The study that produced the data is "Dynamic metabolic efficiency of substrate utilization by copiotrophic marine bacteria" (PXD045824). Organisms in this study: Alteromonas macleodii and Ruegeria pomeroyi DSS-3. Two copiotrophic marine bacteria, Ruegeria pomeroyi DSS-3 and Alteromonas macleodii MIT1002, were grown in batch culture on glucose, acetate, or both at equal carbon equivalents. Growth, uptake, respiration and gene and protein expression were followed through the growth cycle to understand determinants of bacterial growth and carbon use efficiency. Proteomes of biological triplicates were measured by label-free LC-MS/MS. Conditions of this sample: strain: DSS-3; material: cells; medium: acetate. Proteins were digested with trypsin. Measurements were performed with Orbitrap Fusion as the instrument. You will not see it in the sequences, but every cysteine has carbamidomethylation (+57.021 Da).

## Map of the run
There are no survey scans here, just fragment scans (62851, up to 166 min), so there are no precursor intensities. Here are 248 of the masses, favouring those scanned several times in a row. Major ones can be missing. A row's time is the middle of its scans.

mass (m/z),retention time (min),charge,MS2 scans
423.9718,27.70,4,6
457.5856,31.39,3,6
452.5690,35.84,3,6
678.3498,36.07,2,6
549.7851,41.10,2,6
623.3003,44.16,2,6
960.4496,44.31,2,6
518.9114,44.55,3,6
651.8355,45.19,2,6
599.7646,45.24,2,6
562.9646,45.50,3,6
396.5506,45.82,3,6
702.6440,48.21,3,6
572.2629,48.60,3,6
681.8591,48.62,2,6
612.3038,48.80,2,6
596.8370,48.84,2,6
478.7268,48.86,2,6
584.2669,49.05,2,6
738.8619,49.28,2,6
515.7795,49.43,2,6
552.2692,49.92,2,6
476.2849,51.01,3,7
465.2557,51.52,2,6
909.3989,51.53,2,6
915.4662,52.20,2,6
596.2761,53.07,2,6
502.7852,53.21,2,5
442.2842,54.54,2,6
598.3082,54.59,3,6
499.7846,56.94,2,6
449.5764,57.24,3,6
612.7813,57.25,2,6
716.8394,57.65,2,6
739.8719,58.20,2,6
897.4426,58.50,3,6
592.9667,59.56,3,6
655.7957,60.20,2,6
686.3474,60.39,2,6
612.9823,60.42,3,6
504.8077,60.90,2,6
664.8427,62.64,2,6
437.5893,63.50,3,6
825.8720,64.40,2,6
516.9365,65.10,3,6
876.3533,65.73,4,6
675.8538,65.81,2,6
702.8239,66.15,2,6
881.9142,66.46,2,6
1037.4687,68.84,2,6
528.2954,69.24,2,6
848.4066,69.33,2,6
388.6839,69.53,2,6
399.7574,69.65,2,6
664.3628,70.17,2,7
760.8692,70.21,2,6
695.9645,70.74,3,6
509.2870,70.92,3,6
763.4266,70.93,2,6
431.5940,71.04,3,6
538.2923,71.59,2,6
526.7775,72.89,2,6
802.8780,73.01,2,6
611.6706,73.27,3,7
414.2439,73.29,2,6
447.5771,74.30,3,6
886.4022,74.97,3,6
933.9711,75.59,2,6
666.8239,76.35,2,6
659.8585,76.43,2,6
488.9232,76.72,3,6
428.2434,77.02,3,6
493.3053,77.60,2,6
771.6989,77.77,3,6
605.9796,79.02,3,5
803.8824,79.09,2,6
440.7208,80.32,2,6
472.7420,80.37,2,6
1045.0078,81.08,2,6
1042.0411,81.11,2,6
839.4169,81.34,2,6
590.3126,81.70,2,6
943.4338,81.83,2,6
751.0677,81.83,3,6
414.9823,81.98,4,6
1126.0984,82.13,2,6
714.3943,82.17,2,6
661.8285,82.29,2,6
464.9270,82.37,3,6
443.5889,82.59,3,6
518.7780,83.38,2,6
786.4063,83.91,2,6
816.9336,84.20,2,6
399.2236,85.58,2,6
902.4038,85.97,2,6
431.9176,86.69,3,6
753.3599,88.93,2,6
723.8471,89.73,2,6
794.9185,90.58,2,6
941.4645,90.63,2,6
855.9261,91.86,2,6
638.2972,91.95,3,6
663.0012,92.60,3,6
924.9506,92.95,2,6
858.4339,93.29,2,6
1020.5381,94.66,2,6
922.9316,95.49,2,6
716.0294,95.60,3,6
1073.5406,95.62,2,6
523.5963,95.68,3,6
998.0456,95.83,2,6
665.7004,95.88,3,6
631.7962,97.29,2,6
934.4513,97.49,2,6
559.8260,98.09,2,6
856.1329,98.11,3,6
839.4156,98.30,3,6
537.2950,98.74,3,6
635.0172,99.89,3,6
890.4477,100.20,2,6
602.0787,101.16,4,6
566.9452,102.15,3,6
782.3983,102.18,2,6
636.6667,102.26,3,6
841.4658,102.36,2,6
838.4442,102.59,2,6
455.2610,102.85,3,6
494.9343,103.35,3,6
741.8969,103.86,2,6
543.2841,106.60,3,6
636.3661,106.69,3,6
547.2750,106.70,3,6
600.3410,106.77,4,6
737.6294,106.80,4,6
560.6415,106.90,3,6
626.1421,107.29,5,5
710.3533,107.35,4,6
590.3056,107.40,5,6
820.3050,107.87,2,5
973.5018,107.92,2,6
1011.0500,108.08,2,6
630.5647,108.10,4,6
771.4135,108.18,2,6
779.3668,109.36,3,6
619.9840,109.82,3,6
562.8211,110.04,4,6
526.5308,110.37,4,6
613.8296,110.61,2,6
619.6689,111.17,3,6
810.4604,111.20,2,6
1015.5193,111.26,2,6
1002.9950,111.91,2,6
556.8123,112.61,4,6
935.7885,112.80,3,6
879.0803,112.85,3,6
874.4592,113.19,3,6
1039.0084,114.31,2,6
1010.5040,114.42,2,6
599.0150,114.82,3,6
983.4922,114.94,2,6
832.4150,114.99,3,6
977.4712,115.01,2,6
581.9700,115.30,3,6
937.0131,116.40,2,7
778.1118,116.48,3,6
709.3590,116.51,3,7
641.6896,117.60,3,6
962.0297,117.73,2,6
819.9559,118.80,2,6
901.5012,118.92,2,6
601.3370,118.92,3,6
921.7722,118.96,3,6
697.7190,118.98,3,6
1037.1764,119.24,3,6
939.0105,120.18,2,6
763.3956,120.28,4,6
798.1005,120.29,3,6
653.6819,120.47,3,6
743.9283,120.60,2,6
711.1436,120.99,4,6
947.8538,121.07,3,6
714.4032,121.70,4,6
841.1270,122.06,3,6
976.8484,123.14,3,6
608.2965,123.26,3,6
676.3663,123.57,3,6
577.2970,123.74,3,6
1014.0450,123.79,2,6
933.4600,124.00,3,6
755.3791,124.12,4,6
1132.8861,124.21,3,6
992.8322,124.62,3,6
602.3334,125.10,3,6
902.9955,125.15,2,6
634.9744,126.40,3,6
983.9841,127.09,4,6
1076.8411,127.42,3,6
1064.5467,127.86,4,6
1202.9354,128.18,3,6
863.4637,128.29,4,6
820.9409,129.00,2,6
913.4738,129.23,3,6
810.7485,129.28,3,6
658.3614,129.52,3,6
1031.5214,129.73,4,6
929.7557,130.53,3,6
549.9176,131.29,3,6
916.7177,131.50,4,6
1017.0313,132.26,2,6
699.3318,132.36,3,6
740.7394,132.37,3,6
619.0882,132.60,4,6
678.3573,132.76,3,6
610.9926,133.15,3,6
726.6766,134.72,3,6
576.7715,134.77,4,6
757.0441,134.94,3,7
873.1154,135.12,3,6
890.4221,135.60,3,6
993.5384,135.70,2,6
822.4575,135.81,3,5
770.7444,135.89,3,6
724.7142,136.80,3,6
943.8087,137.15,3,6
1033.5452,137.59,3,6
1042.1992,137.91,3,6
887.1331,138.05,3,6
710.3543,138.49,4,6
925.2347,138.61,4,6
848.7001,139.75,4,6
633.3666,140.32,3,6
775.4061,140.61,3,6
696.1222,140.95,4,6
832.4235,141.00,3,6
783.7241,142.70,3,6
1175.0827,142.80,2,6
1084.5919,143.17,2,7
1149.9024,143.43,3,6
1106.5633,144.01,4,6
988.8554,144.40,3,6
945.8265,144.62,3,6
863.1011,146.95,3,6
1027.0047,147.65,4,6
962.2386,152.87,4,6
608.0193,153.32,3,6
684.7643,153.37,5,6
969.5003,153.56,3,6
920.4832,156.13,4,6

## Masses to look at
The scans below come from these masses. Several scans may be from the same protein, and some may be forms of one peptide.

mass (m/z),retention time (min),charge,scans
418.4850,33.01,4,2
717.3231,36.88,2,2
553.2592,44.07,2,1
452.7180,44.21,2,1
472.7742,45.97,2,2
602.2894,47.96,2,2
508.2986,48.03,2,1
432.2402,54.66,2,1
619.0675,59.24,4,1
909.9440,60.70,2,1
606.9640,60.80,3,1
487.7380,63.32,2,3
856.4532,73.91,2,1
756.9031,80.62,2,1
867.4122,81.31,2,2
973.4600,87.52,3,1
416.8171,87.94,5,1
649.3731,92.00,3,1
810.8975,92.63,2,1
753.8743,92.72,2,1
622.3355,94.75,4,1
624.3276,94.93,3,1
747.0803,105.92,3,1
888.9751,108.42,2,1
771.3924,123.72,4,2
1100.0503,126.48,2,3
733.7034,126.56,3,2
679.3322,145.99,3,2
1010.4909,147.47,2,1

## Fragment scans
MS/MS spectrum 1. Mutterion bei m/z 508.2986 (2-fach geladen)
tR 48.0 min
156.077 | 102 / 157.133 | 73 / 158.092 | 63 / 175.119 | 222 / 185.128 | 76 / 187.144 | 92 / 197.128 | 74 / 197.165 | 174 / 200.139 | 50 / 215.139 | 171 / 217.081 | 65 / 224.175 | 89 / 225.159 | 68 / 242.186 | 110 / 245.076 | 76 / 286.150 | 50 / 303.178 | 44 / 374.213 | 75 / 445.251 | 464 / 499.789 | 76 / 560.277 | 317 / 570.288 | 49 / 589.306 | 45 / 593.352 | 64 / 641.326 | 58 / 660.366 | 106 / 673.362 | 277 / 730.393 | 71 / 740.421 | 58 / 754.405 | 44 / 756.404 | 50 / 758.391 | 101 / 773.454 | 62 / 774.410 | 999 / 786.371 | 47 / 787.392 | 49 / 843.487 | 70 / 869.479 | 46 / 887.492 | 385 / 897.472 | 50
Labelled peaks: 158.092 [y1-NH3] | 175.119 [y1] | 187.144 [internal LT-CO] | 197.128 [internal LT-H2O] | 215.139 [internal LT] | 224.175 [b2-H2O] | 225.159 [b2-NH3] | 242.186 [b2] | 286.150 [y3-NH3] | 303.178 [y3] | 374.213 [y4] | 445.251 [y5] | 499.789 [precursor-NH3^2] | 560.277 [y6] | 673.362 [y7] | 756.404 [y8-H2O] | 774.410 [y8] | 869.479 [y9-H2O] | 887.492 [y9]
First choice: KLTLDAAAGR
Chance of being right: 99%

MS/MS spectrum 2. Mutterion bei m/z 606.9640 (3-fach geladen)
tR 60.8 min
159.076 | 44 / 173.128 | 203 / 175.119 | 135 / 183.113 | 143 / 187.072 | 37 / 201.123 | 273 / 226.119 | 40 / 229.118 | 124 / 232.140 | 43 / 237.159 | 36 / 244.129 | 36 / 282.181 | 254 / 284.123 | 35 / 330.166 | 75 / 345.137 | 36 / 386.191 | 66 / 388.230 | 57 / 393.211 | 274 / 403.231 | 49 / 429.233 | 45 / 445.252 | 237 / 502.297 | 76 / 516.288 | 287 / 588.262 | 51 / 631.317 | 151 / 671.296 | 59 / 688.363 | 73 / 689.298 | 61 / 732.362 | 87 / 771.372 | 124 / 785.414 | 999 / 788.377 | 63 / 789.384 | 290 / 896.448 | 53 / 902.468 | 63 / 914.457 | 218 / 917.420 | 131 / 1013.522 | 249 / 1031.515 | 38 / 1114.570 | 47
Labelled peaks: 175.119 [y1] | 226.119 [b2-H2O] | 232.140 [y2] | 244.129 [b2] | 330.166 [internal TVE] | 386.191 [y9-H2O^2] | 388.230 [y4] | 445.252 [y5] | 516.288 [y6] | 588.262 [b6] | 631.317 [y7] | 671.296 [b7-H2O] | 732.362 [y8] | 771.372 [y9-H2O] | 788.377 [b8] | 789.384 [y9] | 902.468 [y10] | 917.420 [b9] | 1031.515 [y11]
First choice: DKTGADTVEIGTDAGGVGR
Chance of being right: 99%
Another precursor seems to contribute: VTVEPGEVVER (2+, m/z 607.32): 201.123 [b2] | 403.231 [y3] | 429.233 [b4] | 502.297 [y4] | 688.363 [y6] | 785.414 [y7] | 914.457 [y8] | 1013.522 [y9] | 1114.570 [y10]

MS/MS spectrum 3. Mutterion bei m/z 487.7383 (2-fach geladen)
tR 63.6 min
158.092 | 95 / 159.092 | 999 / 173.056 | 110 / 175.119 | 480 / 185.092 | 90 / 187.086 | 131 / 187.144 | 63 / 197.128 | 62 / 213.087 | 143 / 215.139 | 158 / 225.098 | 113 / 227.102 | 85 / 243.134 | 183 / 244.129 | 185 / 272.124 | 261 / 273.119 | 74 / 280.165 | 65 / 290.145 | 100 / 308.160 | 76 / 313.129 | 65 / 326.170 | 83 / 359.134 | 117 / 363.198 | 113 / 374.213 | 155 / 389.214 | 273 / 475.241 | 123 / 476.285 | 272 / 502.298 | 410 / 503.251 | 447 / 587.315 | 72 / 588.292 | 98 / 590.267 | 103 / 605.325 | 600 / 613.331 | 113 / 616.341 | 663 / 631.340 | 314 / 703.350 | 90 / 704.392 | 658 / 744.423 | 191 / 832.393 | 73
Labelled peaks: 158.092 [y1-NH3] | 159.092 [immonium W] | 175.119 [y1] | 244.129 [a3] | 272.124 [b3] | 475.241 [y3] | 590.267 [y4] | 703.350 [y5] | 832.393 [y6]
First choice: AAELDWNR
Chance of being right: 95%
Another precursor seems to contribute: ETLEIVDR (2+, m/z 487.76): 290.145 [y2] | 389.214 [y3] | 502.298 [y4] | 631.340 [y5] | 744.423 [y6]

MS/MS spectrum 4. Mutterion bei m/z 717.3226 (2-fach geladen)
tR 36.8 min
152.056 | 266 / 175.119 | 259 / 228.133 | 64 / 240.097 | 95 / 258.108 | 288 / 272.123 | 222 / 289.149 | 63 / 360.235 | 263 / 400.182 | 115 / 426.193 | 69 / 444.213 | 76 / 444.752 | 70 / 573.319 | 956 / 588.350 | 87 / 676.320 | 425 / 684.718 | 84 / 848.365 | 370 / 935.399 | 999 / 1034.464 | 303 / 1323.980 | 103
Labelled peaks: 175.119 [y1] | 228.133 [internal QV] | 240.097 [internal EQ-H2O] | 258.108 [internal EQ] | 272.123 [b3] | 400.182 [b4] | 676.320 [y6] | 848.365 [y8] | 935.399 [y9] | 1034.464 [y10]
First choice: AAEQVSGDGGQVCR
Chance of being right: 90%

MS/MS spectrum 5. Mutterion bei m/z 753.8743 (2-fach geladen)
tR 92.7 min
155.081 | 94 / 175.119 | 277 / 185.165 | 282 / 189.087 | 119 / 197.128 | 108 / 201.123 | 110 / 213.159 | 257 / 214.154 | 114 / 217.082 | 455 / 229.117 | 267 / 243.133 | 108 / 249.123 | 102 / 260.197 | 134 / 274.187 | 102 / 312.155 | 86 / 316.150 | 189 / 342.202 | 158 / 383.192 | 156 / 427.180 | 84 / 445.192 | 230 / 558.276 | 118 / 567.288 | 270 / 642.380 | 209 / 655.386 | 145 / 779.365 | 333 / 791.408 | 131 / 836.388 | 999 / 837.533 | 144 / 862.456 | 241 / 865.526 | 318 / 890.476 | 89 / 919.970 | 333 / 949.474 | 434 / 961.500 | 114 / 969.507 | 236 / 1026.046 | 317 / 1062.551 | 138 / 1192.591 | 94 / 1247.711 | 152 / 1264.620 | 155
Labelled peaks: 155.081 [internal GP] | 175.119 [y1] | 189.087 [a2] | 201.123 [internal EV-CO] | 217.082 [b2] | 229.117 [internal EV] | 243.133 [internal EL] | 316.150 [b3] | 342.202 [internal VEL] | 383.192 [internal LGPD] | 427.180 [b4-H2O] | 445.192 [b4] | 558.276 [b5] | 567.288 [y5] | 779.365 [y7] | 836.388 [y8] | 949.474 [y9] | 1062.551 [y10]
First choice: SEVELLGPDSSFAR
Chance of being right: 98%
Another precursor seems to contribute: RAGTVGLPLPGVELK (2+, m/z 753.95): 260.197 [y2] | 642.380 [y6] | 655.386 [b7] | 865.526 [b9] | 1247.711 [b13]

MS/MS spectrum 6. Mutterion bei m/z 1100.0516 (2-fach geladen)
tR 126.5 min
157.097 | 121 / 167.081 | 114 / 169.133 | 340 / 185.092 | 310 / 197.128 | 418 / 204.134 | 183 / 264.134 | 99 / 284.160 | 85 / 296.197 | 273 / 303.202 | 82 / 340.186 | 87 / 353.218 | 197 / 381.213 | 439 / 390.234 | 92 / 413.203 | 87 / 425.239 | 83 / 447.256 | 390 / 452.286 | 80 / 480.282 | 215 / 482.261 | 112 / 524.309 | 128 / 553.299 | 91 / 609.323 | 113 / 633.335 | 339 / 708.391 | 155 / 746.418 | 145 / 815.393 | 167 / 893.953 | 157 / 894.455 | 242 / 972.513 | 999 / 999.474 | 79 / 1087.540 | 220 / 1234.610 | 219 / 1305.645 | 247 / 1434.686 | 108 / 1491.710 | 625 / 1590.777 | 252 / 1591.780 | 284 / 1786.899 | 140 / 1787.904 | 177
Labelled peaks: 157.097 [internal VG] | 167.081 [internal PS-H2O] | 169.133 [internal PV-CO] | 185.092 [internal PS] | 197.128 [internal PV] | 204.134 [y2] | 284.160 [internal SPV] | 296.197 [internal PVV] | 303.202 [y3] | 340.186 [internal PEL] | 353.218 [internal PVVG] | 381.213 [internal PSPV] | 390.234 [y4] | 413.203 [b4] | 447.256 [y5] | 480.282 [internal PSPVV] | 482.261 [internal PVVGE] | 553.299 [internal PVVGEA] | 609.323 [b6] | 633.335 [y6] | 708.391 [b7] | 746.418 [y7] | 893.953 [y17^2] | 894.455 [b9] | 972.513 [y9] | 1087.540 [y10] | 1234.610 [y11] | 1305.645 [y12] | 1434.686 [y13] | 1491.710 [y14] | 1590.777 [y15] | 1591.780 [y15+i] | 1786.899 [y17] | 1787.904 [y17+i]
First choice: LDPSPVVGEAFDPELWGSVGK
Chance of being right: 99%

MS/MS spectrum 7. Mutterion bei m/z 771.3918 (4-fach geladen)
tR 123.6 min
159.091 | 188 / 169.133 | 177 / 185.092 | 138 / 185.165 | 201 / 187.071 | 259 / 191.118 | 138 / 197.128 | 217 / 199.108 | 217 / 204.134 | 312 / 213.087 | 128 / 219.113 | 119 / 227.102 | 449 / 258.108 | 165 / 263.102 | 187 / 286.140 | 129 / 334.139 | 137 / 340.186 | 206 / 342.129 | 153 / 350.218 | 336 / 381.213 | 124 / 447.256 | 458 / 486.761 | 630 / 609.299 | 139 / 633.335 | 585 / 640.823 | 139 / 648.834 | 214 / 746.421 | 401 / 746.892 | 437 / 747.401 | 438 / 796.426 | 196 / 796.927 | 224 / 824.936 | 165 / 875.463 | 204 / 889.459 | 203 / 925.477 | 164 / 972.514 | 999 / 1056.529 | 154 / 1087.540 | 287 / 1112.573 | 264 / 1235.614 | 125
Compared with scan 6, the neutral mass is about 883.45 Da heavier. The peaks in common include scan 6's y2, y5, y6, y7, y9 and y10.
Labelled peaks: 159.091 [immonium W] | 169.133 [internal PV-CO] | 185.092 [internal PS] | 185.165 [a2] | 187.071 [internal GE] | 191.118 [internal AF-CO] | 197.128 [internal PV] | 199.108 [internal PE-CO] | 204.134 [y2] | 213.087 [internal DP] | 219.113 [internal AF] | 227.102 [internal PE] | 258.108 [internal GEA] | 263.102 [internal DF] | 286.140 [internal VGE] | 334.139 [internal AFD] | 340.186 [internal PEL] | 342.129 [internal DPE] | 350.218 [b3] | 381.213 [internal PSPV] | 447.256 [y5] | 486.761 [y9^2] | 609.299 [b6] | 633.335 [y6] | 648.834 [b12^2] | 746.421 [y7] | 746.892 [b14^2] | 796.426 [b15^2] | 796.927 [b15^2+i] | 824.936 [b16^2] | 875.463 [y8] | 889.459 [b17^2] | 972.514 [y9] | 1087.540 [y10] | 1112.573 [b10]
First choice: IVHSGDFKLDPSPVVGEAFDPELWGSVGK
Chance of being right: 99%

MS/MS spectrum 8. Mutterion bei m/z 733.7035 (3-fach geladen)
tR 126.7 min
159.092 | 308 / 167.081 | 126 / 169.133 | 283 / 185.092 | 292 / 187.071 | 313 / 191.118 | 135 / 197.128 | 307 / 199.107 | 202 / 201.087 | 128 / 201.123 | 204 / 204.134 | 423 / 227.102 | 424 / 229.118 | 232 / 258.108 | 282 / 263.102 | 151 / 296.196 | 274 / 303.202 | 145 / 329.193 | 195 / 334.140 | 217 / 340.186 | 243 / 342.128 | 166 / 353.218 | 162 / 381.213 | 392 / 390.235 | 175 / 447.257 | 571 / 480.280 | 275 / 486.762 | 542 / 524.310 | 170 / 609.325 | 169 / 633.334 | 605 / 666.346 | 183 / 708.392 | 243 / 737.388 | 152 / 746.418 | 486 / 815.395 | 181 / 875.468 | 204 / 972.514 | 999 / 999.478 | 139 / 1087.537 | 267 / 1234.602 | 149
Same neutral mass as scan 6, in a different charge state and at about the same time. The peaks in common include scan 6's y3, y4, y5, y6, y7, y9, y10 and y11.
Labelled peaks: 159.092 [immonium W] | 167.081 [internal PS-H2O] | 169.133 [internal PV-CO] | 185.092 [internal PS] | 187.071 [internal GE] | 197.128 [internal PV] | 199.107 [internal PE-CO] | 201.087 [internal EA] | 201.123 [a2] | 204.134 [y2] | 227.102 [internal PE] | 229.118 [b2] | 258.108 [internal GEA] | 263.102 [internal FD] | 296.196 [internal PVV] | 303.202 [y3] | 334.140 [internal AFD] | 340.186 [internal PEL] | 342.128 [internal DPE] | 353.218 [internal PVVG] | 381.213 [internal PSPV] | 390.235 [y4] | 447.257 [y5] | 480.280 [internal PSPVV] | 486.762 [y9^2] | 609.325 [b6] | 633.334 [y6] | 708.392 [b7] | 746.418 [y7] | 875.468 [y8] | 972.514 [y9] | 1087.537 [y10] | 1234.602 [y11]
First choice: LDPSPVVGEAFDPELWGSVGK
Chance of being right: 99%

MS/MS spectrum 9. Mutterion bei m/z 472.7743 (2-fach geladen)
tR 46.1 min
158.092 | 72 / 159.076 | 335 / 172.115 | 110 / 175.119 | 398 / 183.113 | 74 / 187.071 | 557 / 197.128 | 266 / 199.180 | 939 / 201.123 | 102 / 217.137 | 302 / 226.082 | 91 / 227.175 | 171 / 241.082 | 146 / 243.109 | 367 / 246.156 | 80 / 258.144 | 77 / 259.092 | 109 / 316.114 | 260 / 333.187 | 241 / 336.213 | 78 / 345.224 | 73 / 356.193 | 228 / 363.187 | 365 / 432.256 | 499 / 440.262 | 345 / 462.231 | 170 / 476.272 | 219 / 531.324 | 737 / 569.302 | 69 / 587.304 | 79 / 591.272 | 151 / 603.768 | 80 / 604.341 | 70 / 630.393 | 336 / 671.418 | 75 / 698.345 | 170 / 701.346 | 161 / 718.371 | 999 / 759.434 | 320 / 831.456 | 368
Labelled peaks: 199.180 [a2] | 227.175 [b2] | 258.144 [y2-H2O] | 356.193 [internal INQ] | 363.187 [y3] | 476.272 [y4] | 587.304 [y5-NH3] | 701.346 [y6-NH3] | 718.371 [y6] | 831.456 [y7]
First choice: IINQLSEK
Chance of being right: 98%

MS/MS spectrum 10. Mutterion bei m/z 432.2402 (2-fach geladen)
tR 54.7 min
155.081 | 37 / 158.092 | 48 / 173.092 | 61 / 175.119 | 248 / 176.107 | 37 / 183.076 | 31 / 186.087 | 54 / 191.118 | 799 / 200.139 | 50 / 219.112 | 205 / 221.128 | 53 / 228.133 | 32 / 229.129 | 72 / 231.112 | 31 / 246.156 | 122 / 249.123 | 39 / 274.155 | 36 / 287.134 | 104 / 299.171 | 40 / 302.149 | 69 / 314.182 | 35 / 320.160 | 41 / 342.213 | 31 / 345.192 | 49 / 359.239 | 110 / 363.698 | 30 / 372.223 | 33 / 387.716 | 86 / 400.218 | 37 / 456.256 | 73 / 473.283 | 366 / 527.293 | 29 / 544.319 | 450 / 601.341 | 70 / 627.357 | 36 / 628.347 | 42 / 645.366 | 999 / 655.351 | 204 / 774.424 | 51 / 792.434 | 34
Labelled peaks: 155.081 [internal TA-H2O] | 158.092 [y1-NH3] | 173.092 [internal TA] | 175.119 [y1] | 186.087 [internal AN] | 191.118 [a2] | 200.139 [internal NI-CO] | 219.112 [b2] | 221.128 [internal FT-CO] | 228.133 [internal NI] | 229.129 [y2-NH3] | 231.112 [internal FT-H2O] | 246.156 [y2] | 249.123 [internal FT] | 287.134 [internal TAN] | 299.171 [internal ANI] | 302.149 [b3-H2O] | 314.182 [y6-H2O^2] | 320.160 [b3] | 342.213 [y3-NH3] | 359.239 [y3] | 387.716 [y7-H2O^2] | 400.218 [internal TANI] | 456.256 [y4-NH3] | 473.283 [y4] | 527.293 [y5-NH3] | 544.319 [y5] | 627.357 [y6-H2O] | 628.347 [y6-NH3] | 645.366 [y6] | 774.424 [y7-H2O] | 792.434 [y7]
First choice: AFTANIAR
Chance of being right: 99%

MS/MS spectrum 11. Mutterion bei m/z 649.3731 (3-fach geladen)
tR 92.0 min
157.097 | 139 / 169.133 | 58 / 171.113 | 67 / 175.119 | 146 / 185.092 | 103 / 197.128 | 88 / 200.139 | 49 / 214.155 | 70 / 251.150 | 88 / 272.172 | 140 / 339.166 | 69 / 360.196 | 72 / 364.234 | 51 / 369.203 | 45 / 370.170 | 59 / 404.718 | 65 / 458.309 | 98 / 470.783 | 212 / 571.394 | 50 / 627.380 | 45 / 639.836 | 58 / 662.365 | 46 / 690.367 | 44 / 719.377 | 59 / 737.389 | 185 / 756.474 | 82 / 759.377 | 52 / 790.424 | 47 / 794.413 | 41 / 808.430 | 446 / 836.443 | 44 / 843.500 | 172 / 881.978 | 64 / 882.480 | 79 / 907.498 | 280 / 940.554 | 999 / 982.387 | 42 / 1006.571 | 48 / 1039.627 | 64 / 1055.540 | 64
Labelled peaks: 157.097 [internal PS-CO] | 169.133 [internal VP-CO] | 171.113 [internal IG] | 175.119 [y1] | 185.092 [internal PS] | 197.128 [internal VP] | 251.150 [b2] | 360.196 [b8-H2O^2] | 364.234 [b3] | 369.203 [b8^2] | 370.170 [internal PSGQ] | 404.718 [b9^2] | 458.309 [y4] | 470.783 [y9^2] | 571.394 [y5] | 719.377 [b8-H2O] | 737.389 [b8] | 756.474 [y7] | 790.424 [b9-H2O] | 808.430 [b9] | 843.500 [y8] | 907.498 [b10] | 940.554 [y9] | 1006.571 [b11] | 1039.627 [y10]
First choice: IHIGGTSAAVVPSGQIGLIR
Chance of being right: 90%

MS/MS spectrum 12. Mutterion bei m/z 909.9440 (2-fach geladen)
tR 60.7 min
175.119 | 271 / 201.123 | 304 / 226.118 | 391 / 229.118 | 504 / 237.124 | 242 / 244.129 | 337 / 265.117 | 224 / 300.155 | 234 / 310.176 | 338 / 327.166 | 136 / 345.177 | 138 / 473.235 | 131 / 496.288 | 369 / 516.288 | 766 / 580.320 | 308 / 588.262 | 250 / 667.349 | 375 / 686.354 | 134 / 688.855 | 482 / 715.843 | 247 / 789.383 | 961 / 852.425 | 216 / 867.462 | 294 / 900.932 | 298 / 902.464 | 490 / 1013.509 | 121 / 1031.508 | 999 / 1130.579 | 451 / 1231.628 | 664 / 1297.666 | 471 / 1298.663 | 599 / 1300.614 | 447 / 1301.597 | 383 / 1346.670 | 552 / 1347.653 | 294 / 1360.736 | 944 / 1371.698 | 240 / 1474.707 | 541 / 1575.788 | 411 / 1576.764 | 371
The same neutral mass as scan 2, in a different charge state and at about the same time. Shared peaks include that scan's b2, b6, y1, y6, y9, y10 and y11.
Labelled peaks: 175.119 [y1] | 201.123 [internal TV] | 226.118 [b2-H2O] | 229.118 [internal VE] | 244.129 [b2] | 300.155 [internal EIG] | 327.166 [b3-H2O] | 345.177 [b3] | 473.235 [b5] | 516.288 [y6] | 588.262 [b6] | 789.383 [y9] | 852.425 [y18^2] | 900.932 [precursor-H2O^2] | 902.464 [y10] | 1013.509 [y11-H2O] | 1031.508 [y11] | 1130.579 [y12] | 1231.628 [y13] | 1474.707 [y16]
First choice: DKTGADTVEIGTDAGGVGR
Chance of being right: 99%

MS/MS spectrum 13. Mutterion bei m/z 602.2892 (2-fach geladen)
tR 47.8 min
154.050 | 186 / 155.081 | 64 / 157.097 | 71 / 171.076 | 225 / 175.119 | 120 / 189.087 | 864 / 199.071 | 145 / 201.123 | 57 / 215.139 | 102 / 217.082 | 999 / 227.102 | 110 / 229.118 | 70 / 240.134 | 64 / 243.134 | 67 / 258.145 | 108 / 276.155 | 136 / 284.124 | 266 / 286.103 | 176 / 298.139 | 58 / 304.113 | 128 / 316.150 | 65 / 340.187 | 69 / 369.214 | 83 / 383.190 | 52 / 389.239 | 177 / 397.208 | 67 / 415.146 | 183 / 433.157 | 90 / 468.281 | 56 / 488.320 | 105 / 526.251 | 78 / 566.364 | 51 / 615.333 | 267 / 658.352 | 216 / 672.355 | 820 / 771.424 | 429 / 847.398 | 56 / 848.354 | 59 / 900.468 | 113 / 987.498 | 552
Labelled peaks: 155.081 [internal GP] | 157.097 [internal VG] | 189.087 [a2] | 199.071 [b2-H2O] | 201.123 [internal EV-CO] | 215.139 [internal EI-CO] | 217.082 [b2] | 227.102 [internal PE] | 229.118 [internal EV] | 243.134 [internal EI] | 258.145 [y2-H2O] | 276.155 [y2] | 284.124 [internal GPE] | 286.103 [b3-H2O] | 298.139 [internal SEV-H2O] | 304.113 [b3] | 316.150 [internal SEV] | 340.187 [internal PEI] | 383.190 [internal EVGP] | 389.239 [y3] | 397.208 [internal GPEI] | 415.146 [b4-H2O] | 433.157 [b4] | 615.333 [y5] | 672.355 [y6] | 771.424 [y7] | 900.468 [y8] | 987.498 [y9]
First choice: SESEVGPEIEK
Chance of being right: 99%

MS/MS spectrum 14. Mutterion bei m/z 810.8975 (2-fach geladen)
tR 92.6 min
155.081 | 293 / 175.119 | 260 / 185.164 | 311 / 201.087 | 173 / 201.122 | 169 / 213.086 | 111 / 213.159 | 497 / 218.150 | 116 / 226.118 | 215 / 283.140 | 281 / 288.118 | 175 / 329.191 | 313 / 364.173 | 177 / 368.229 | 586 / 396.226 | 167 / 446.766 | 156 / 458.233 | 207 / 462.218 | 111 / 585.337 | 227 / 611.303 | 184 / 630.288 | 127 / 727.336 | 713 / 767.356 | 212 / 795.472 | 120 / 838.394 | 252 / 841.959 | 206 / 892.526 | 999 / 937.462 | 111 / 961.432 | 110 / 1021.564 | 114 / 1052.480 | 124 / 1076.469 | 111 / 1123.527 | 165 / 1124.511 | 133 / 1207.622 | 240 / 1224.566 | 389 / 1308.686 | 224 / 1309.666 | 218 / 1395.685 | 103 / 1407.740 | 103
Labelled peaks: 155.081 [b2] | 201.122 [y2-NH3] | 218.150 [y2] | 226.118 [b3] | 283.140 [b4] | 288.118 [internal TAD] | 368.229 [a5] | 396.226 [b5] | 462.218 [y4] | 767.356 [y7] | 838.394 [y8] | 937.462 [y9] | 1052.480 [y10] | 1123.527 [y11] | 1224.566 [y12]
First choice: GPAGITADVAGTFDEAK as its M+1 isotope
Chance of being right: 99%

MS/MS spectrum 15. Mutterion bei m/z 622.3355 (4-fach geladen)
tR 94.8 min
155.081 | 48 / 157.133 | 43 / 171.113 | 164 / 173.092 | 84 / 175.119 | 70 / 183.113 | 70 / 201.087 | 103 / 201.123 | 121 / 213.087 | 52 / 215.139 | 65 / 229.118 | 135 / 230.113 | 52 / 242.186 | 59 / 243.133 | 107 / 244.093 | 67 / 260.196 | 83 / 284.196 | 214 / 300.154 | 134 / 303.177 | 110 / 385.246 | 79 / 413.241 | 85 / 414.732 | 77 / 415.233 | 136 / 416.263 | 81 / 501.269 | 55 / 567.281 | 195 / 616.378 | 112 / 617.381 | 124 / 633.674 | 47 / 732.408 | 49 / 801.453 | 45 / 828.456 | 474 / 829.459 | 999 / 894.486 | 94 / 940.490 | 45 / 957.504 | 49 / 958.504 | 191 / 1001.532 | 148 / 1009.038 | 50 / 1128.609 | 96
Labelled peaks: 201.123 [a2] | 229.118 [b2] | 300.154 [b3] | 501.269 [y9-H2O^2] | 801.453 [y14^2] | 894.486 [y16^2] | 1001.532 [y9-H2O] | 1009.038 [y18^2]
First choice: LDAGLTQADLAERLDKPQSFVAK
Chance of being right: 90%
Another precursor seems to contribute: LGLEPDSLIGAR (2+, m/z 620.85): 171.113 [b2] | 175.119 [y1] | 284.196 [b3] | 303.177 [y3] | 413.241 [b4] | 416.263 [y4] | 616.378 [y6] | 828.456 [y8] | 957.504 [y9]

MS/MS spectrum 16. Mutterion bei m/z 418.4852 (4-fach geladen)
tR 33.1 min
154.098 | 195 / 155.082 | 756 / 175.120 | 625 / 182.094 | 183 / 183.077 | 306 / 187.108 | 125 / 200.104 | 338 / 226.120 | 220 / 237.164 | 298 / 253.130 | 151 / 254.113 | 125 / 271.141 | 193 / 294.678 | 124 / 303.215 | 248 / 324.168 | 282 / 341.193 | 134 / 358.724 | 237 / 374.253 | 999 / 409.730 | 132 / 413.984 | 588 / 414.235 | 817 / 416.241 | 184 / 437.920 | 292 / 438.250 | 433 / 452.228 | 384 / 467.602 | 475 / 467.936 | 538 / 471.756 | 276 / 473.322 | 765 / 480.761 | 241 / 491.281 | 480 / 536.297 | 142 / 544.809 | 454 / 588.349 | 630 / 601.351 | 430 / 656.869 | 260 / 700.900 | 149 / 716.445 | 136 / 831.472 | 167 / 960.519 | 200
Labelled peaks: none made
First choice: unassigned

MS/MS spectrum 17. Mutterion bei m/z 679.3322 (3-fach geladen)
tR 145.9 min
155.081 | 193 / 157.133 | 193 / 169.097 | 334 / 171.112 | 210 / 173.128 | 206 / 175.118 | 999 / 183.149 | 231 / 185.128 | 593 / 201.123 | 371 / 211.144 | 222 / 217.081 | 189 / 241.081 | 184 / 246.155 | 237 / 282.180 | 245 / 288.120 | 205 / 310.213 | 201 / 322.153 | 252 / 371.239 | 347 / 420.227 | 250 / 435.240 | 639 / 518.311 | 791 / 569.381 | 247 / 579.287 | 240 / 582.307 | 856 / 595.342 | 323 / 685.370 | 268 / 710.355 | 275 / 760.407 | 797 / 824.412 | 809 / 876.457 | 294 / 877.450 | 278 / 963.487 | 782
Labelled peaks: 169.097 [b2] | 175.118 [y1] | 282.180 [b3] | 310.213 [internal PLV] | 322.153 [y2] | 371.239 [y3-CH4SO] | 435.240 [y3] | 518.311 [y4-CH4SO] | 582.307 [y4] | 595.342 [b6] | 710.355 [y5] | 760.407 [y6-CH4SO] | 824.412 [y6]
First choice: APLVDVMEEDLNQFLM[+15.9949]R
Chance of being right: 99%

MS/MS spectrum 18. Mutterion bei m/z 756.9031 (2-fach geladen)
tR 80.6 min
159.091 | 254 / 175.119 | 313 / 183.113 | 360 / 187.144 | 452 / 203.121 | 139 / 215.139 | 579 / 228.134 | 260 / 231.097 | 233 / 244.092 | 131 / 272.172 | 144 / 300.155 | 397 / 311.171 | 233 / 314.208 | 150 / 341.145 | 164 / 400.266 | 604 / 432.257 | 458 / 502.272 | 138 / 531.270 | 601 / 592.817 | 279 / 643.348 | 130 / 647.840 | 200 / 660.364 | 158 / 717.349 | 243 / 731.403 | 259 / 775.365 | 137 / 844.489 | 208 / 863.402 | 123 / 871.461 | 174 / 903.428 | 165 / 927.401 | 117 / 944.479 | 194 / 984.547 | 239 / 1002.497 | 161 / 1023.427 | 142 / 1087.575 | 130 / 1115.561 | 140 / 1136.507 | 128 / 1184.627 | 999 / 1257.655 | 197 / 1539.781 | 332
Labelled peaks: 175.119 [y1] | 183.113 [b2-H2O] | 244.092 [internal GGE] | 300.155 [internal GEL] | 311.171 [b3-H2O] | 341.145 [internal PGGE] | 432.257 [y4] | 592.817 [y12^2] | 647.840 [y13-H2O^2] | 660.364 [y6] | 731.403 [y7] | 844.489 [y8] | 1087.575 [y11] | 1184.627 [y12]
First choice: VTQPGGELALDGSLR
Chance of being right: 99%

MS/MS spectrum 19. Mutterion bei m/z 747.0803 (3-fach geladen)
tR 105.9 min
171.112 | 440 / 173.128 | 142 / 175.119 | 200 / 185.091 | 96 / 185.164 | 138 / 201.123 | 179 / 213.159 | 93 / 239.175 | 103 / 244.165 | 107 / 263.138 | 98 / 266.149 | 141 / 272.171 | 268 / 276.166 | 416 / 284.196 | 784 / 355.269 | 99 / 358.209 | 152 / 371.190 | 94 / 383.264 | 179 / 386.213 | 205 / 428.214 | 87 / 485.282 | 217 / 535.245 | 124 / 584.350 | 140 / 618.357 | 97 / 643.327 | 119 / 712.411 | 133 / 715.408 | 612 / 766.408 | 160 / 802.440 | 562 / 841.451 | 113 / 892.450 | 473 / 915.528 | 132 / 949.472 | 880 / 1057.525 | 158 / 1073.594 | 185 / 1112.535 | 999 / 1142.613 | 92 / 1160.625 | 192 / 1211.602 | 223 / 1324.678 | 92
Labelled peaks: 173.128 [a2] | 175.119 [y1] | 201.123 [b2] | 358.209 [y7^2] | 371.190 [internal PSVS] | 428.214 [internal PSVSG] | 618.357 [y6] | 715.408 [y7] | 802.440 [y8] | 915.528 [y9] | 1073.594 [y11] | 1142.613 [y12-H2O] | 1160.625 [y12]
First choice: VTPSVSGPLQLSGTLSPTATGLR
Chance of being right: 90%
Another precursor seems to contribute: AVLVYGPFLSGDTR (2+, m/z 747.90): 171.112 [b2] | 276.166 [y2] | 284.196 [b3] | 383.264 [b4] | 535.245 [y5] | 892.450 [y8] | 949.472 [y9] | 1112.535 [y10] | 1211.602 [y11]

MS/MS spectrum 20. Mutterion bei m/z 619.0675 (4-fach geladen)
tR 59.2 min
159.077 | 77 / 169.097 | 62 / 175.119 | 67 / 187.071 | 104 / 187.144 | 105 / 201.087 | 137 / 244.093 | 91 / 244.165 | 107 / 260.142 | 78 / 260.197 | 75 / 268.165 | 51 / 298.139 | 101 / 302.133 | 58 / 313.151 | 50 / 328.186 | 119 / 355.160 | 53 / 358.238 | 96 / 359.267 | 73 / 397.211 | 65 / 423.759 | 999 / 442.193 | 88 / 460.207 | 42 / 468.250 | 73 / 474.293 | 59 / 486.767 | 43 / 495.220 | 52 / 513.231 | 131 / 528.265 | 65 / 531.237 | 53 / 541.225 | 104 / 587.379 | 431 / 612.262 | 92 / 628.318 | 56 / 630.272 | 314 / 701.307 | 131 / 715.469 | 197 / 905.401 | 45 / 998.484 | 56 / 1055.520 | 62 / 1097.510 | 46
Labelled peaks: none made
First choice: not identified

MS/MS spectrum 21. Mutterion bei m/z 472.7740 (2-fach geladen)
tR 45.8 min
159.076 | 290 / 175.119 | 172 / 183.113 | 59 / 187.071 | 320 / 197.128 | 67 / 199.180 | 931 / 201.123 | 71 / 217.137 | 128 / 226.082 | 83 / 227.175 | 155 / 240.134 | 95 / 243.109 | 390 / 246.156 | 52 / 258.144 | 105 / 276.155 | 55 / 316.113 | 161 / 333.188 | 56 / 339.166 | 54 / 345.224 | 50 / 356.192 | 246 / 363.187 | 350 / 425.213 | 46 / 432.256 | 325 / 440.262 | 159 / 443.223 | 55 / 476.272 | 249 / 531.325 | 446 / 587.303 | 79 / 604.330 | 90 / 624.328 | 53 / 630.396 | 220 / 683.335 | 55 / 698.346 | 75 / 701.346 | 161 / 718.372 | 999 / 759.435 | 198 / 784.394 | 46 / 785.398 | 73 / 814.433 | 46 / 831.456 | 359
Same precursor as scan 9 and at about the same time. Shared peaks include scan 9's b2, y3, y4, y6 and y7.
Labelled peaks: 183.113 [internal LS-H2O] | 199.180 [a2] | 201.123 [internal LS] | 227.175 [b2] | 243.109 [internal NQ] | 258.144 [y2-H2O] | 276.155 [y2] | 356.192 [internal INQ] | 363.187 [y3] | 443.223 [internal NQLS] | 476.272 [y4] | 587.303 [y5-NH3] | 604.330 [y5] | 701.346 [y6-NH3] | 718.372 [y6] | 814.433 [y7-NH3] | 831.456 [y7]
First choice: IINQLSEK
Chance of being right: 98%

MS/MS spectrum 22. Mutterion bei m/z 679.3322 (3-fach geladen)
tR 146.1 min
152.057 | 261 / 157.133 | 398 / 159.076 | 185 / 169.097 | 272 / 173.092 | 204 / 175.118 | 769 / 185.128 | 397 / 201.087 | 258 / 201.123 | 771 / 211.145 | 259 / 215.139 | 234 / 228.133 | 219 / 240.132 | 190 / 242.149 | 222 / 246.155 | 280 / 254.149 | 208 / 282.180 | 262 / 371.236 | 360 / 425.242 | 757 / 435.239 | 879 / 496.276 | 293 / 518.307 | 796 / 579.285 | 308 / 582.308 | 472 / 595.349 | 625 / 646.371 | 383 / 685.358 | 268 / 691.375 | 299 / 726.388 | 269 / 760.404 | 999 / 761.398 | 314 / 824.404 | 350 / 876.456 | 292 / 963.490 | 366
The same precursor as scan 17 and at about the same time. Shared peaks include scan 17's b2, b3, b6, y1, y3, y4 and y6.
Labelled peaks: 169.097 [b2] | 175.118 [y1] | 282.180 [b3] | 425.242 [internal PLVD] | 435.239 [y3] | 496.276 [b5] | 518.307 [y4-CH4SO] | 582.308 [y4] | 595.349 [b6] | 646.371 [y5-CH4SO] | 726.388 [b7] | 824.404 [y6]
First choice: APLVDVMEEDLNQFLM[+15.9949]R
Chance of being right: 99%

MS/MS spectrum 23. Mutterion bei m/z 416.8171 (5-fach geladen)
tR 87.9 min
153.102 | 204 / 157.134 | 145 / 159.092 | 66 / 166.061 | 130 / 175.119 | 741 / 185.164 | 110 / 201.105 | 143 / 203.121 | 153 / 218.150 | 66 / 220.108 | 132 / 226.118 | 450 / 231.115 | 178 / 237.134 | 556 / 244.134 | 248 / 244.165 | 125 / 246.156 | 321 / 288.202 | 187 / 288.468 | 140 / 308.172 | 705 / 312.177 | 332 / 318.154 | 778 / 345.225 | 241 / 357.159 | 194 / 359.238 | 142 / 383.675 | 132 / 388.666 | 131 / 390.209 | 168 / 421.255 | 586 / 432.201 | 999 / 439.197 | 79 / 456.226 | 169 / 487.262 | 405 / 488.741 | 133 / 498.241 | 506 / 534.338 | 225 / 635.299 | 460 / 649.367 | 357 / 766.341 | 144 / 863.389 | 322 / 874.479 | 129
Labelled peaks: 175.119 [y1] | 203.121 [internal MV-CO] | 226.118 [internal PQ] | 231.115 [internal MV] | 237.134 [b2] | 288.468 [y7^3] | 308.172 [b3] | 312.177 [y2] | 318.154 [y5^2] | 357.159 [internal PQM] | 383.675 [y6^2] | 421.255 [b4] | 432.201 [y7^2] | 456.226 [internal PQMV] | 488.741 [y8^2] | 498.241 [y4] | 534.338 [b5] | 635.299 [y5] | 649.367 [b6] | 766.341 [y6] | 863.389 [y7] | 874.479 [b8]
First choice: VHALIDPQMVIPMHGEHR
Chance of being right: 99%

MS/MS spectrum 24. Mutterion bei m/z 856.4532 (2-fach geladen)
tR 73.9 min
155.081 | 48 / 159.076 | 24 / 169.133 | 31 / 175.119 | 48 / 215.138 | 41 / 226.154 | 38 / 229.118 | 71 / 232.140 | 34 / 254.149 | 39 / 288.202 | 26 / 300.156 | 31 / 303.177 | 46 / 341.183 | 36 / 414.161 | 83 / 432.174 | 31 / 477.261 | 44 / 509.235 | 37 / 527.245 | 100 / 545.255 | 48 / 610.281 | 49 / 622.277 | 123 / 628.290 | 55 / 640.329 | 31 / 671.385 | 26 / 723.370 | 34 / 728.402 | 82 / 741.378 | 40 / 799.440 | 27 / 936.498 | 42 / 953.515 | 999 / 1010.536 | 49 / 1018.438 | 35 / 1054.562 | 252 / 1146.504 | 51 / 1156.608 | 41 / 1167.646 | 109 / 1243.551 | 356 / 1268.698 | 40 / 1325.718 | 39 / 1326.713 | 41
Labelled peaks: 155.081 [internal PG] | 159.076 [internal AS] | 175.119 [y1] | 215.138 [internal TL] | 229.118 [b2] | 232.140 [y2] | 300.156 [b3] | 303.177 [y3] | 477.261 [y11^2] | 527.245 [b6-H2O] | 545.255 [b6] | 640.329 [b7-H2O] | 671.385 [y7] | 728.402 [y8] | 741.378 [b8-H2O] | 799.440 [y9] | 953.515 [y11] | 1054.562 [y12] | 1167.646 [y13] | 1268.698 [y14] | 1325.718 [y15] | 1326.713 [y15+i]
First choice: IDASGTLTPGAGGPTLAGR
Chance of being right: 99%

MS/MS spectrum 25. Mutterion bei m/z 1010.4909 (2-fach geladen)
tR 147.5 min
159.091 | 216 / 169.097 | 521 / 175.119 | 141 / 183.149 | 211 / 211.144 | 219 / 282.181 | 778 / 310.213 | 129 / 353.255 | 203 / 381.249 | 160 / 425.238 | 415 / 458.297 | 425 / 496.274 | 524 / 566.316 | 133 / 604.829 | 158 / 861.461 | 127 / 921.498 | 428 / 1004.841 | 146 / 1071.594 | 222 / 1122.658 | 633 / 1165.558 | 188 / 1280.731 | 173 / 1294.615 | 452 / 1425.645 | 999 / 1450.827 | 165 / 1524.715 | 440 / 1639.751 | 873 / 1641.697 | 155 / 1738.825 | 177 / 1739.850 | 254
Compared with scan 17, this peptide measures about 16.01 Da lighter. The peaks in common include scan 17's b2, b3 and y1.
Labelled peaks: 169.097 [b2] | 175.119 [y1] | 183.149 [internal PL-CO] | 211.144 [internal PL] | 282.181 [b3] | 310.213 [internal PLV] | 353.255 [a4] | 381.249 [b4] | 425.238 [internal PLVD] | 496.274 [b5] | 566.316 [y4] | 921.498 [y7] | 1165.558 [y9] | 1294.615 [y10] | 1425.645 [y11] | 1524.715 [y12] | 1639.751 [y13] | 1738.825 [y14]
First choice: APLVDVMEEDLNQFLMR
Chance of being right: 90%

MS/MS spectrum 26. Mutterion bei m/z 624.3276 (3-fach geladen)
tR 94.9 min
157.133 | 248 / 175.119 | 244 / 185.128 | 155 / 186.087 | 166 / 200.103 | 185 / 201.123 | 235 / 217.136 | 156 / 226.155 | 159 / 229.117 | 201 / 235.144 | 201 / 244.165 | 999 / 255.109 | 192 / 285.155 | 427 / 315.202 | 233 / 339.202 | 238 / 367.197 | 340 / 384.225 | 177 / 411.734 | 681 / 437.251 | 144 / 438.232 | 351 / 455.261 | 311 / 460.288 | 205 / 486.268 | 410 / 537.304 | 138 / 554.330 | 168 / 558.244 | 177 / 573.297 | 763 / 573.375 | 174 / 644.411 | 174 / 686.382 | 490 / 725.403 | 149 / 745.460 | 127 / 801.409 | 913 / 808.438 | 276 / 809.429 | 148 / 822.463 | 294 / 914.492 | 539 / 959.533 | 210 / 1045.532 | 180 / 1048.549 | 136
Labelled peaks: 186.087 [b2] | 201.123 [internal LS] | 226.155 [y2-H2O] | 229.117 [internal LD] | 244.165 [y2] | 285.155 [b3] | 315.202 [y3] | 367.197 [b4-NH3] | 384.225 [b4] | 437.251 [b5-H2O] | 438.232 [b5-NH3] | 455.261 [b5] | 486.268 [y5] | 537.304 [b6-NH3] | 554.330 [b6] | 573.297 [y6] | 686.382 [y7] | 801.409 [y8] | 808.438 [b9-H2O] | 914.492 [y9] | 1045.532 [y10]
First choice: QGVVAVNGTMLDLSGNAPK
Chance of being right: 99%

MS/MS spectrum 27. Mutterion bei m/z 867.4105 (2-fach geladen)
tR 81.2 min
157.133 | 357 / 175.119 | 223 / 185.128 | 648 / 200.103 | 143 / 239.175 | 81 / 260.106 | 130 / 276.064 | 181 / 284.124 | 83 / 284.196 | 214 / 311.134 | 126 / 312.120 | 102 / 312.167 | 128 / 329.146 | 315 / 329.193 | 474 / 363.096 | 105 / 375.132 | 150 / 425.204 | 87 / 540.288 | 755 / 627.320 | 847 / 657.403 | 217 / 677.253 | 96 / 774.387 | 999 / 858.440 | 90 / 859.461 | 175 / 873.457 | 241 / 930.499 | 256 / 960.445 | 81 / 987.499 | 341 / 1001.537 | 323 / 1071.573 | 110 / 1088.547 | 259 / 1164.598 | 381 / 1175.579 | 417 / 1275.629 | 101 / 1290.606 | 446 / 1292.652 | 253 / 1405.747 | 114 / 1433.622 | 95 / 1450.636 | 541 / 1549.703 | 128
Labelled peaks: 157.133 [a2] | 175.119 [y1] | 185.128 [b2] | 260.106 [internal VC] | 276.064 [internal CD] | 284.196 [b3] | 312.167 [y3-NH3] | 329.193 [y3] | 363.096 [internal CDS] | 375.132 [internal VCD] | 540.288 [y5] | 627.320 [y6] | 774.387 [y7] | 873.457 [y8] | 960.445 [b9] | 987.499 [y9] | 1088.547 [y10] | 1175.579 [y11] | 1290.606 [y12] | 1433.622 [y13-NH3] | 1450.636 [y13] | 1549.703 [y14]
First choice: ALVCDSTNVFSPNPGR
Chance of being right: 90%

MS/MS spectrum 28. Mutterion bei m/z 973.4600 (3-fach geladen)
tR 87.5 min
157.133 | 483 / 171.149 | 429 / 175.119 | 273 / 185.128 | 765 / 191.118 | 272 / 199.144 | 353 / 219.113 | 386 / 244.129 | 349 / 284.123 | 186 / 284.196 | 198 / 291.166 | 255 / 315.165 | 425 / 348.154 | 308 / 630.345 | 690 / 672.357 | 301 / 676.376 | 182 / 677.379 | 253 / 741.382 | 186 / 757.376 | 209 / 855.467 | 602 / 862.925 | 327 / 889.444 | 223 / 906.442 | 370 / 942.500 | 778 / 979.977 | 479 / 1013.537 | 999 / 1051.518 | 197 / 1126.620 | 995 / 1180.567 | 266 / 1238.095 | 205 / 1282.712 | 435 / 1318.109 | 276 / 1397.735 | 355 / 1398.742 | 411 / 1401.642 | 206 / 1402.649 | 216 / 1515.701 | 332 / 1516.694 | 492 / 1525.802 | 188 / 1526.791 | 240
Labelled peaks: 157.133 [a2] | 185.128 [b2] | 284.123 [internal GPE] | 284.196 [b3] | 315.165 [internal TNV] | 672.357 [y6] | 757.376 [y14^2] | 862.925 [y16^2] | 906.442 [y17^2] | 979.977 [y18^2] | 1180.567 [y22^2] | 1238.095 [y23^2] | 1318.109 [y24^2]
First choice: ALVCDSTNVFSPNPGRSESEVGPEIEK
Chance of being right: 90%

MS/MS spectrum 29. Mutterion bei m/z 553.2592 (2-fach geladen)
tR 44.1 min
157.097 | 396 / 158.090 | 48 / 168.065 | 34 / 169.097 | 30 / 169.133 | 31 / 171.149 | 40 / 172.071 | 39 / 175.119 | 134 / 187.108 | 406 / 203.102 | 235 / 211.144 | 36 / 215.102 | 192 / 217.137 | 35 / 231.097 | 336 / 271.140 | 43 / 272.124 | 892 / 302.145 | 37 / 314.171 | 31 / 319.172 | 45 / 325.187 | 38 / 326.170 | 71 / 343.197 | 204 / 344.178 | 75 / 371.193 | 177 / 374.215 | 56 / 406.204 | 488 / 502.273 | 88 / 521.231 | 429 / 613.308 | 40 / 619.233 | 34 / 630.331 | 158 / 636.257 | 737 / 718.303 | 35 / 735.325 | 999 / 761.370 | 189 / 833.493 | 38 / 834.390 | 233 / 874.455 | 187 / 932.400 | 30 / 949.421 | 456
Labelled peaks: 157.097 [b2] | 158.090 [y1-NH3] | 175.119 [y1] | 187.108 [internal VD-CO] | 215.102 [internal VD] | 272.124 [b3] | 302.145 [y3-NH3] | 314.171 [internal VDV] | 319.172 [y3] | 343.197 [a4] | 371.193 [b4] | 406.204 [y4] | 521.231 [y5] | 619.233 [y6-NH3] | 636.257 [y6] | 718.303 [y7-NH3] | 735.325 [y7] | 834.390 [y8] | 932.400 [y9-NH3] | 949.421 [y9]
First choice: GVDVVDDSSGR
Chance of being right: 99%
Another precursor seems to contribute: TELMQQAQR (2+, m/z 552.78): 231.097 [b2] | 374.215 [y3] | 502.273 [y4] | 630.331 [y5] | 761.370 [y6] | 874.455 [y7]

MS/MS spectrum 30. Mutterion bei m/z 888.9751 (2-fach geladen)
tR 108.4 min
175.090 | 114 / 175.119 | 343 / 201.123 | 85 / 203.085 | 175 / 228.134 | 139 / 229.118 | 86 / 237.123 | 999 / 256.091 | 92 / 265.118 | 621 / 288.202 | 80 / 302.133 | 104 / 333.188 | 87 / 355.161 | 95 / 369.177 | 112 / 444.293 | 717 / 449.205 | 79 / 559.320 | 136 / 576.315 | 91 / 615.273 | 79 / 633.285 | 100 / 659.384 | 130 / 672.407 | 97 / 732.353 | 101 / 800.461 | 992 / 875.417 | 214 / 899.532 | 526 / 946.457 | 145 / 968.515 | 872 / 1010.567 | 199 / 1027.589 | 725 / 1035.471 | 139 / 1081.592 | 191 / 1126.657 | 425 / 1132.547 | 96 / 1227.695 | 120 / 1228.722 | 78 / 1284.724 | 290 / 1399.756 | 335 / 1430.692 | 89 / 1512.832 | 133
Labelled peaks: 175.119 [y1] | 201.123 [internal TV] | 228.134 [internal VQ] | 229.118 [internal LD] | 237.123 [a2] | 265.118 [b2] | 288.202 [y2] | 444.293 [y4] | 449.205 [internal YLDG] | 559.320 [y5] | 633.285 [b6-H2O] | 672.407 [y6] | 732.353 [b7-H2O] | 800.461 [y8] | 899.532 [y9] | 1010.567 [y10-NH3] | 1027.589 [y10] | 1126.657 [y11] | 1227.695 [y12] | 1284.724 [y13] | 1399.756 [y14] | 1512.832 [y15]
First choice: TYLDGTVQVGALDGVIR
Chance of being right: 99%

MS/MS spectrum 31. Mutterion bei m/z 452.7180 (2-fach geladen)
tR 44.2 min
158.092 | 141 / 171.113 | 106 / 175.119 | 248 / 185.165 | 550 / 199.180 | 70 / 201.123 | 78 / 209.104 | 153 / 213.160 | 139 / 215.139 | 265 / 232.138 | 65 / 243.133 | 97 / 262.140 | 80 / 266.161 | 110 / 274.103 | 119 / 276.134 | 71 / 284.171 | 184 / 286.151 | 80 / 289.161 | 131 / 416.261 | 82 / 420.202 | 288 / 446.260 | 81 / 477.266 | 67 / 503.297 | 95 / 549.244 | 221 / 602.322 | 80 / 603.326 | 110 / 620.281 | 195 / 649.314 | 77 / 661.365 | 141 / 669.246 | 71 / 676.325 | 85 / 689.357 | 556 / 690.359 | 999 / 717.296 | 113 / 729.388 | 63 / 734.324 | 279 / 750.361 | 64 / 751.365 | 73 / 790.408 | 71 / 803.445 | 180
Labelled peaks: 158.092 [y1-NH3] | 171.113 [b2] | 175.119 [y1] | 232.138 [y2] | 289.161 [y3] | 420.202 [y4] | 549.244 [y5] | 620.281 [y6] | 717.296 [y7-NH3] | 734.324 [y7]
First choice: GLNAEMGGR
Chance of being right: 99%

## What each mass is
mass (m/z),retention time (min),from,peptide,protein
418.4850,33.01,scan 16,unassigned,-
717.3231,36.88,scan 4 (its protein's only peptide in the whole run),AAEQVSGDGGQVCR,NAD-dependent epimerase/dehydratase domain-containing protein (Q5LPK2) (rests on one peptide)
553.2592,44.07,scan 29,GVDVVDDSSGR,Metallo-beta-lactamase family protein (Q5LPT9)
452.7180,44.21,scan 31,GLNAEMGGR,Translocation and assembly module TamB C-terminal domain-containing protein (Q5LV35)
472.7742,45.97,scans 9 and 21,IINQLSEK,Metallo-beta-lactamase family protein (Q5LPT9)
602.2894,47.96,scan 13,SESEVGPEIEK,Metallo-beta-lactamase family protein (Q5LPT9)
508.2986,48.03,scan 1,KLTLDAAAGR,Translocation and assembly module TamB C-terminal domain-containing protein (Q5LV35)
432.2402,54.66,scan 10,AFTANIAR,Metallo-beta-lactamase family protein (Q5LPT9)
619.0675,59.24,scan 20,unassigned,-
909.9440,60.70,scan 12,DKTGADTVEIGTDAGGVGR,Translocation and assembly module TamB C-terminal domain-containing protein (Q5LV35)
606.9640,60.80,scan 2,DKTGADTVEIGTDAGGVGR,Translocation and assembly module TamB C-terminal domain-containing protein (Q5LV35)
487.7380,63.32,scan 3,AAELDWNR,Translocation and assembly module TamB C-terminal domain-containing protein (Q5LV35)
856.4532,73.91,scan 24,IDASGTLTPGAGGPTLAGR,Translocation and assembly module TamB C-terminal domain-containing protein (Q5LV35)
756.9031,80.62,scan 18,VTQPGGELALDGSLR,Translocation and assembly module TamB C-terminal domain-containing protein (Q5LV35)
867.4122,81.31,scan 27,ALVCDSTNVFSPNPGR,Metallo-beta-lactamase family protein (Q5LPT9)
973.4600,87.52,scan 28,ALVCDSTNVFSPNPGRSESEVGPEIEK,Metallo-beta-lactamase family protein (Q5LPT9)
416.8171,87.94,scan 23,VHALIDPQMVIPMHGEHR,Metallo-beta-lactamase family protein (Q5LPT9)
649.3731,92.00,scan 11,IHIGGTSAAVVPSGQIGLIR,Translocation and assembly module TamB C-terminal domain-containing protein (Q5LV35)
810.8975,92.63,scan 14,GPAGITADVAGTFDEAK as its M+1 isotope,Translocation and assembly module TamB C-terminal domain-containing protein (Q5LV35)
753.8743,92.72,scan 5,SEVELLGPDSSFAR,Translocation and assembly module TamB C-terminal domain-containing protein (Q5LV35)
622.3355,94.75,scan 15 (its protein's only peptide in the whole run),LDAGLTQADLAERLDKPQSFVAK,"DNA-binding protein, putative (Q5LU41) (rests on one peptide)"
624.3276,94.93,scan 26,QGVVAVNGTMLDLSGNAPK,Metallo-beta-lactamase family protein (Q5LPT9)
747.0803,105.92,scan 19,VTPSVSGPLQLSGTLSPTATGLR,Translocation and assembly module TamB C-terminal domain-containing protein (Q5LV35)
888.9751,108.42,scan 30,TYLDGTVQVGALDGVIR,Metallo-beta-lactamase family protein (Q5LPT9)
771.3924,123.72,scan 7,IVHSGDFKLDPSPVVGEAFDPELWGSVGK,Metallo-beta-lactamase family protein (Q5LPT9)
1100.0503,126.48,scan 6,LDPSPVVGEAFDPELWGSVGK,Metallo-beta-lactamase family protein (Q5LPT9)
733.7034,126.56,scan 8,LDPSPVVGEAFDPELWGSVGK,Metallo-beta-lactamase family protein (Q5LPT9)
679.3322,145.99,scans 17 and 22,APLVDVMEEDLNQFLM[+15.9949]R,Metallo-beta-lactamase family protein (Q5LPT9)
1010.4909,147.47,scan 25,APLVDVMEEDLNQFLMR,Metallo-beta-lactamase family protein (Q5LPT9)

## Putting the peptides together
- Scans 1, 2, 3, 5, 11, 12, 14, 18, 19, 24 and 31: 10 peptides of Translocation and assembly module TamB C-terminal domain-containing protein (SPO0867, Q5LV35). These scans cover residues 78-85, 402-420, 570-579, 586-600, 823-859, 913-929, 1150-1178 and 1285-1303 of its 1360 residues.
- Scans 6, 7, 8, 9, 10, 13, 17, 21, 22, 23, 25, 26, 27, 28, 29 and 30: 12 peptides of Metallo-beta-lactamase family protein (SPO2760, Q5LPT9). These scans cover residues 100-107, 161-189, 194-220, 346-364, 379-396, 411-429, 439-455 and 497-513 of its 555 residues.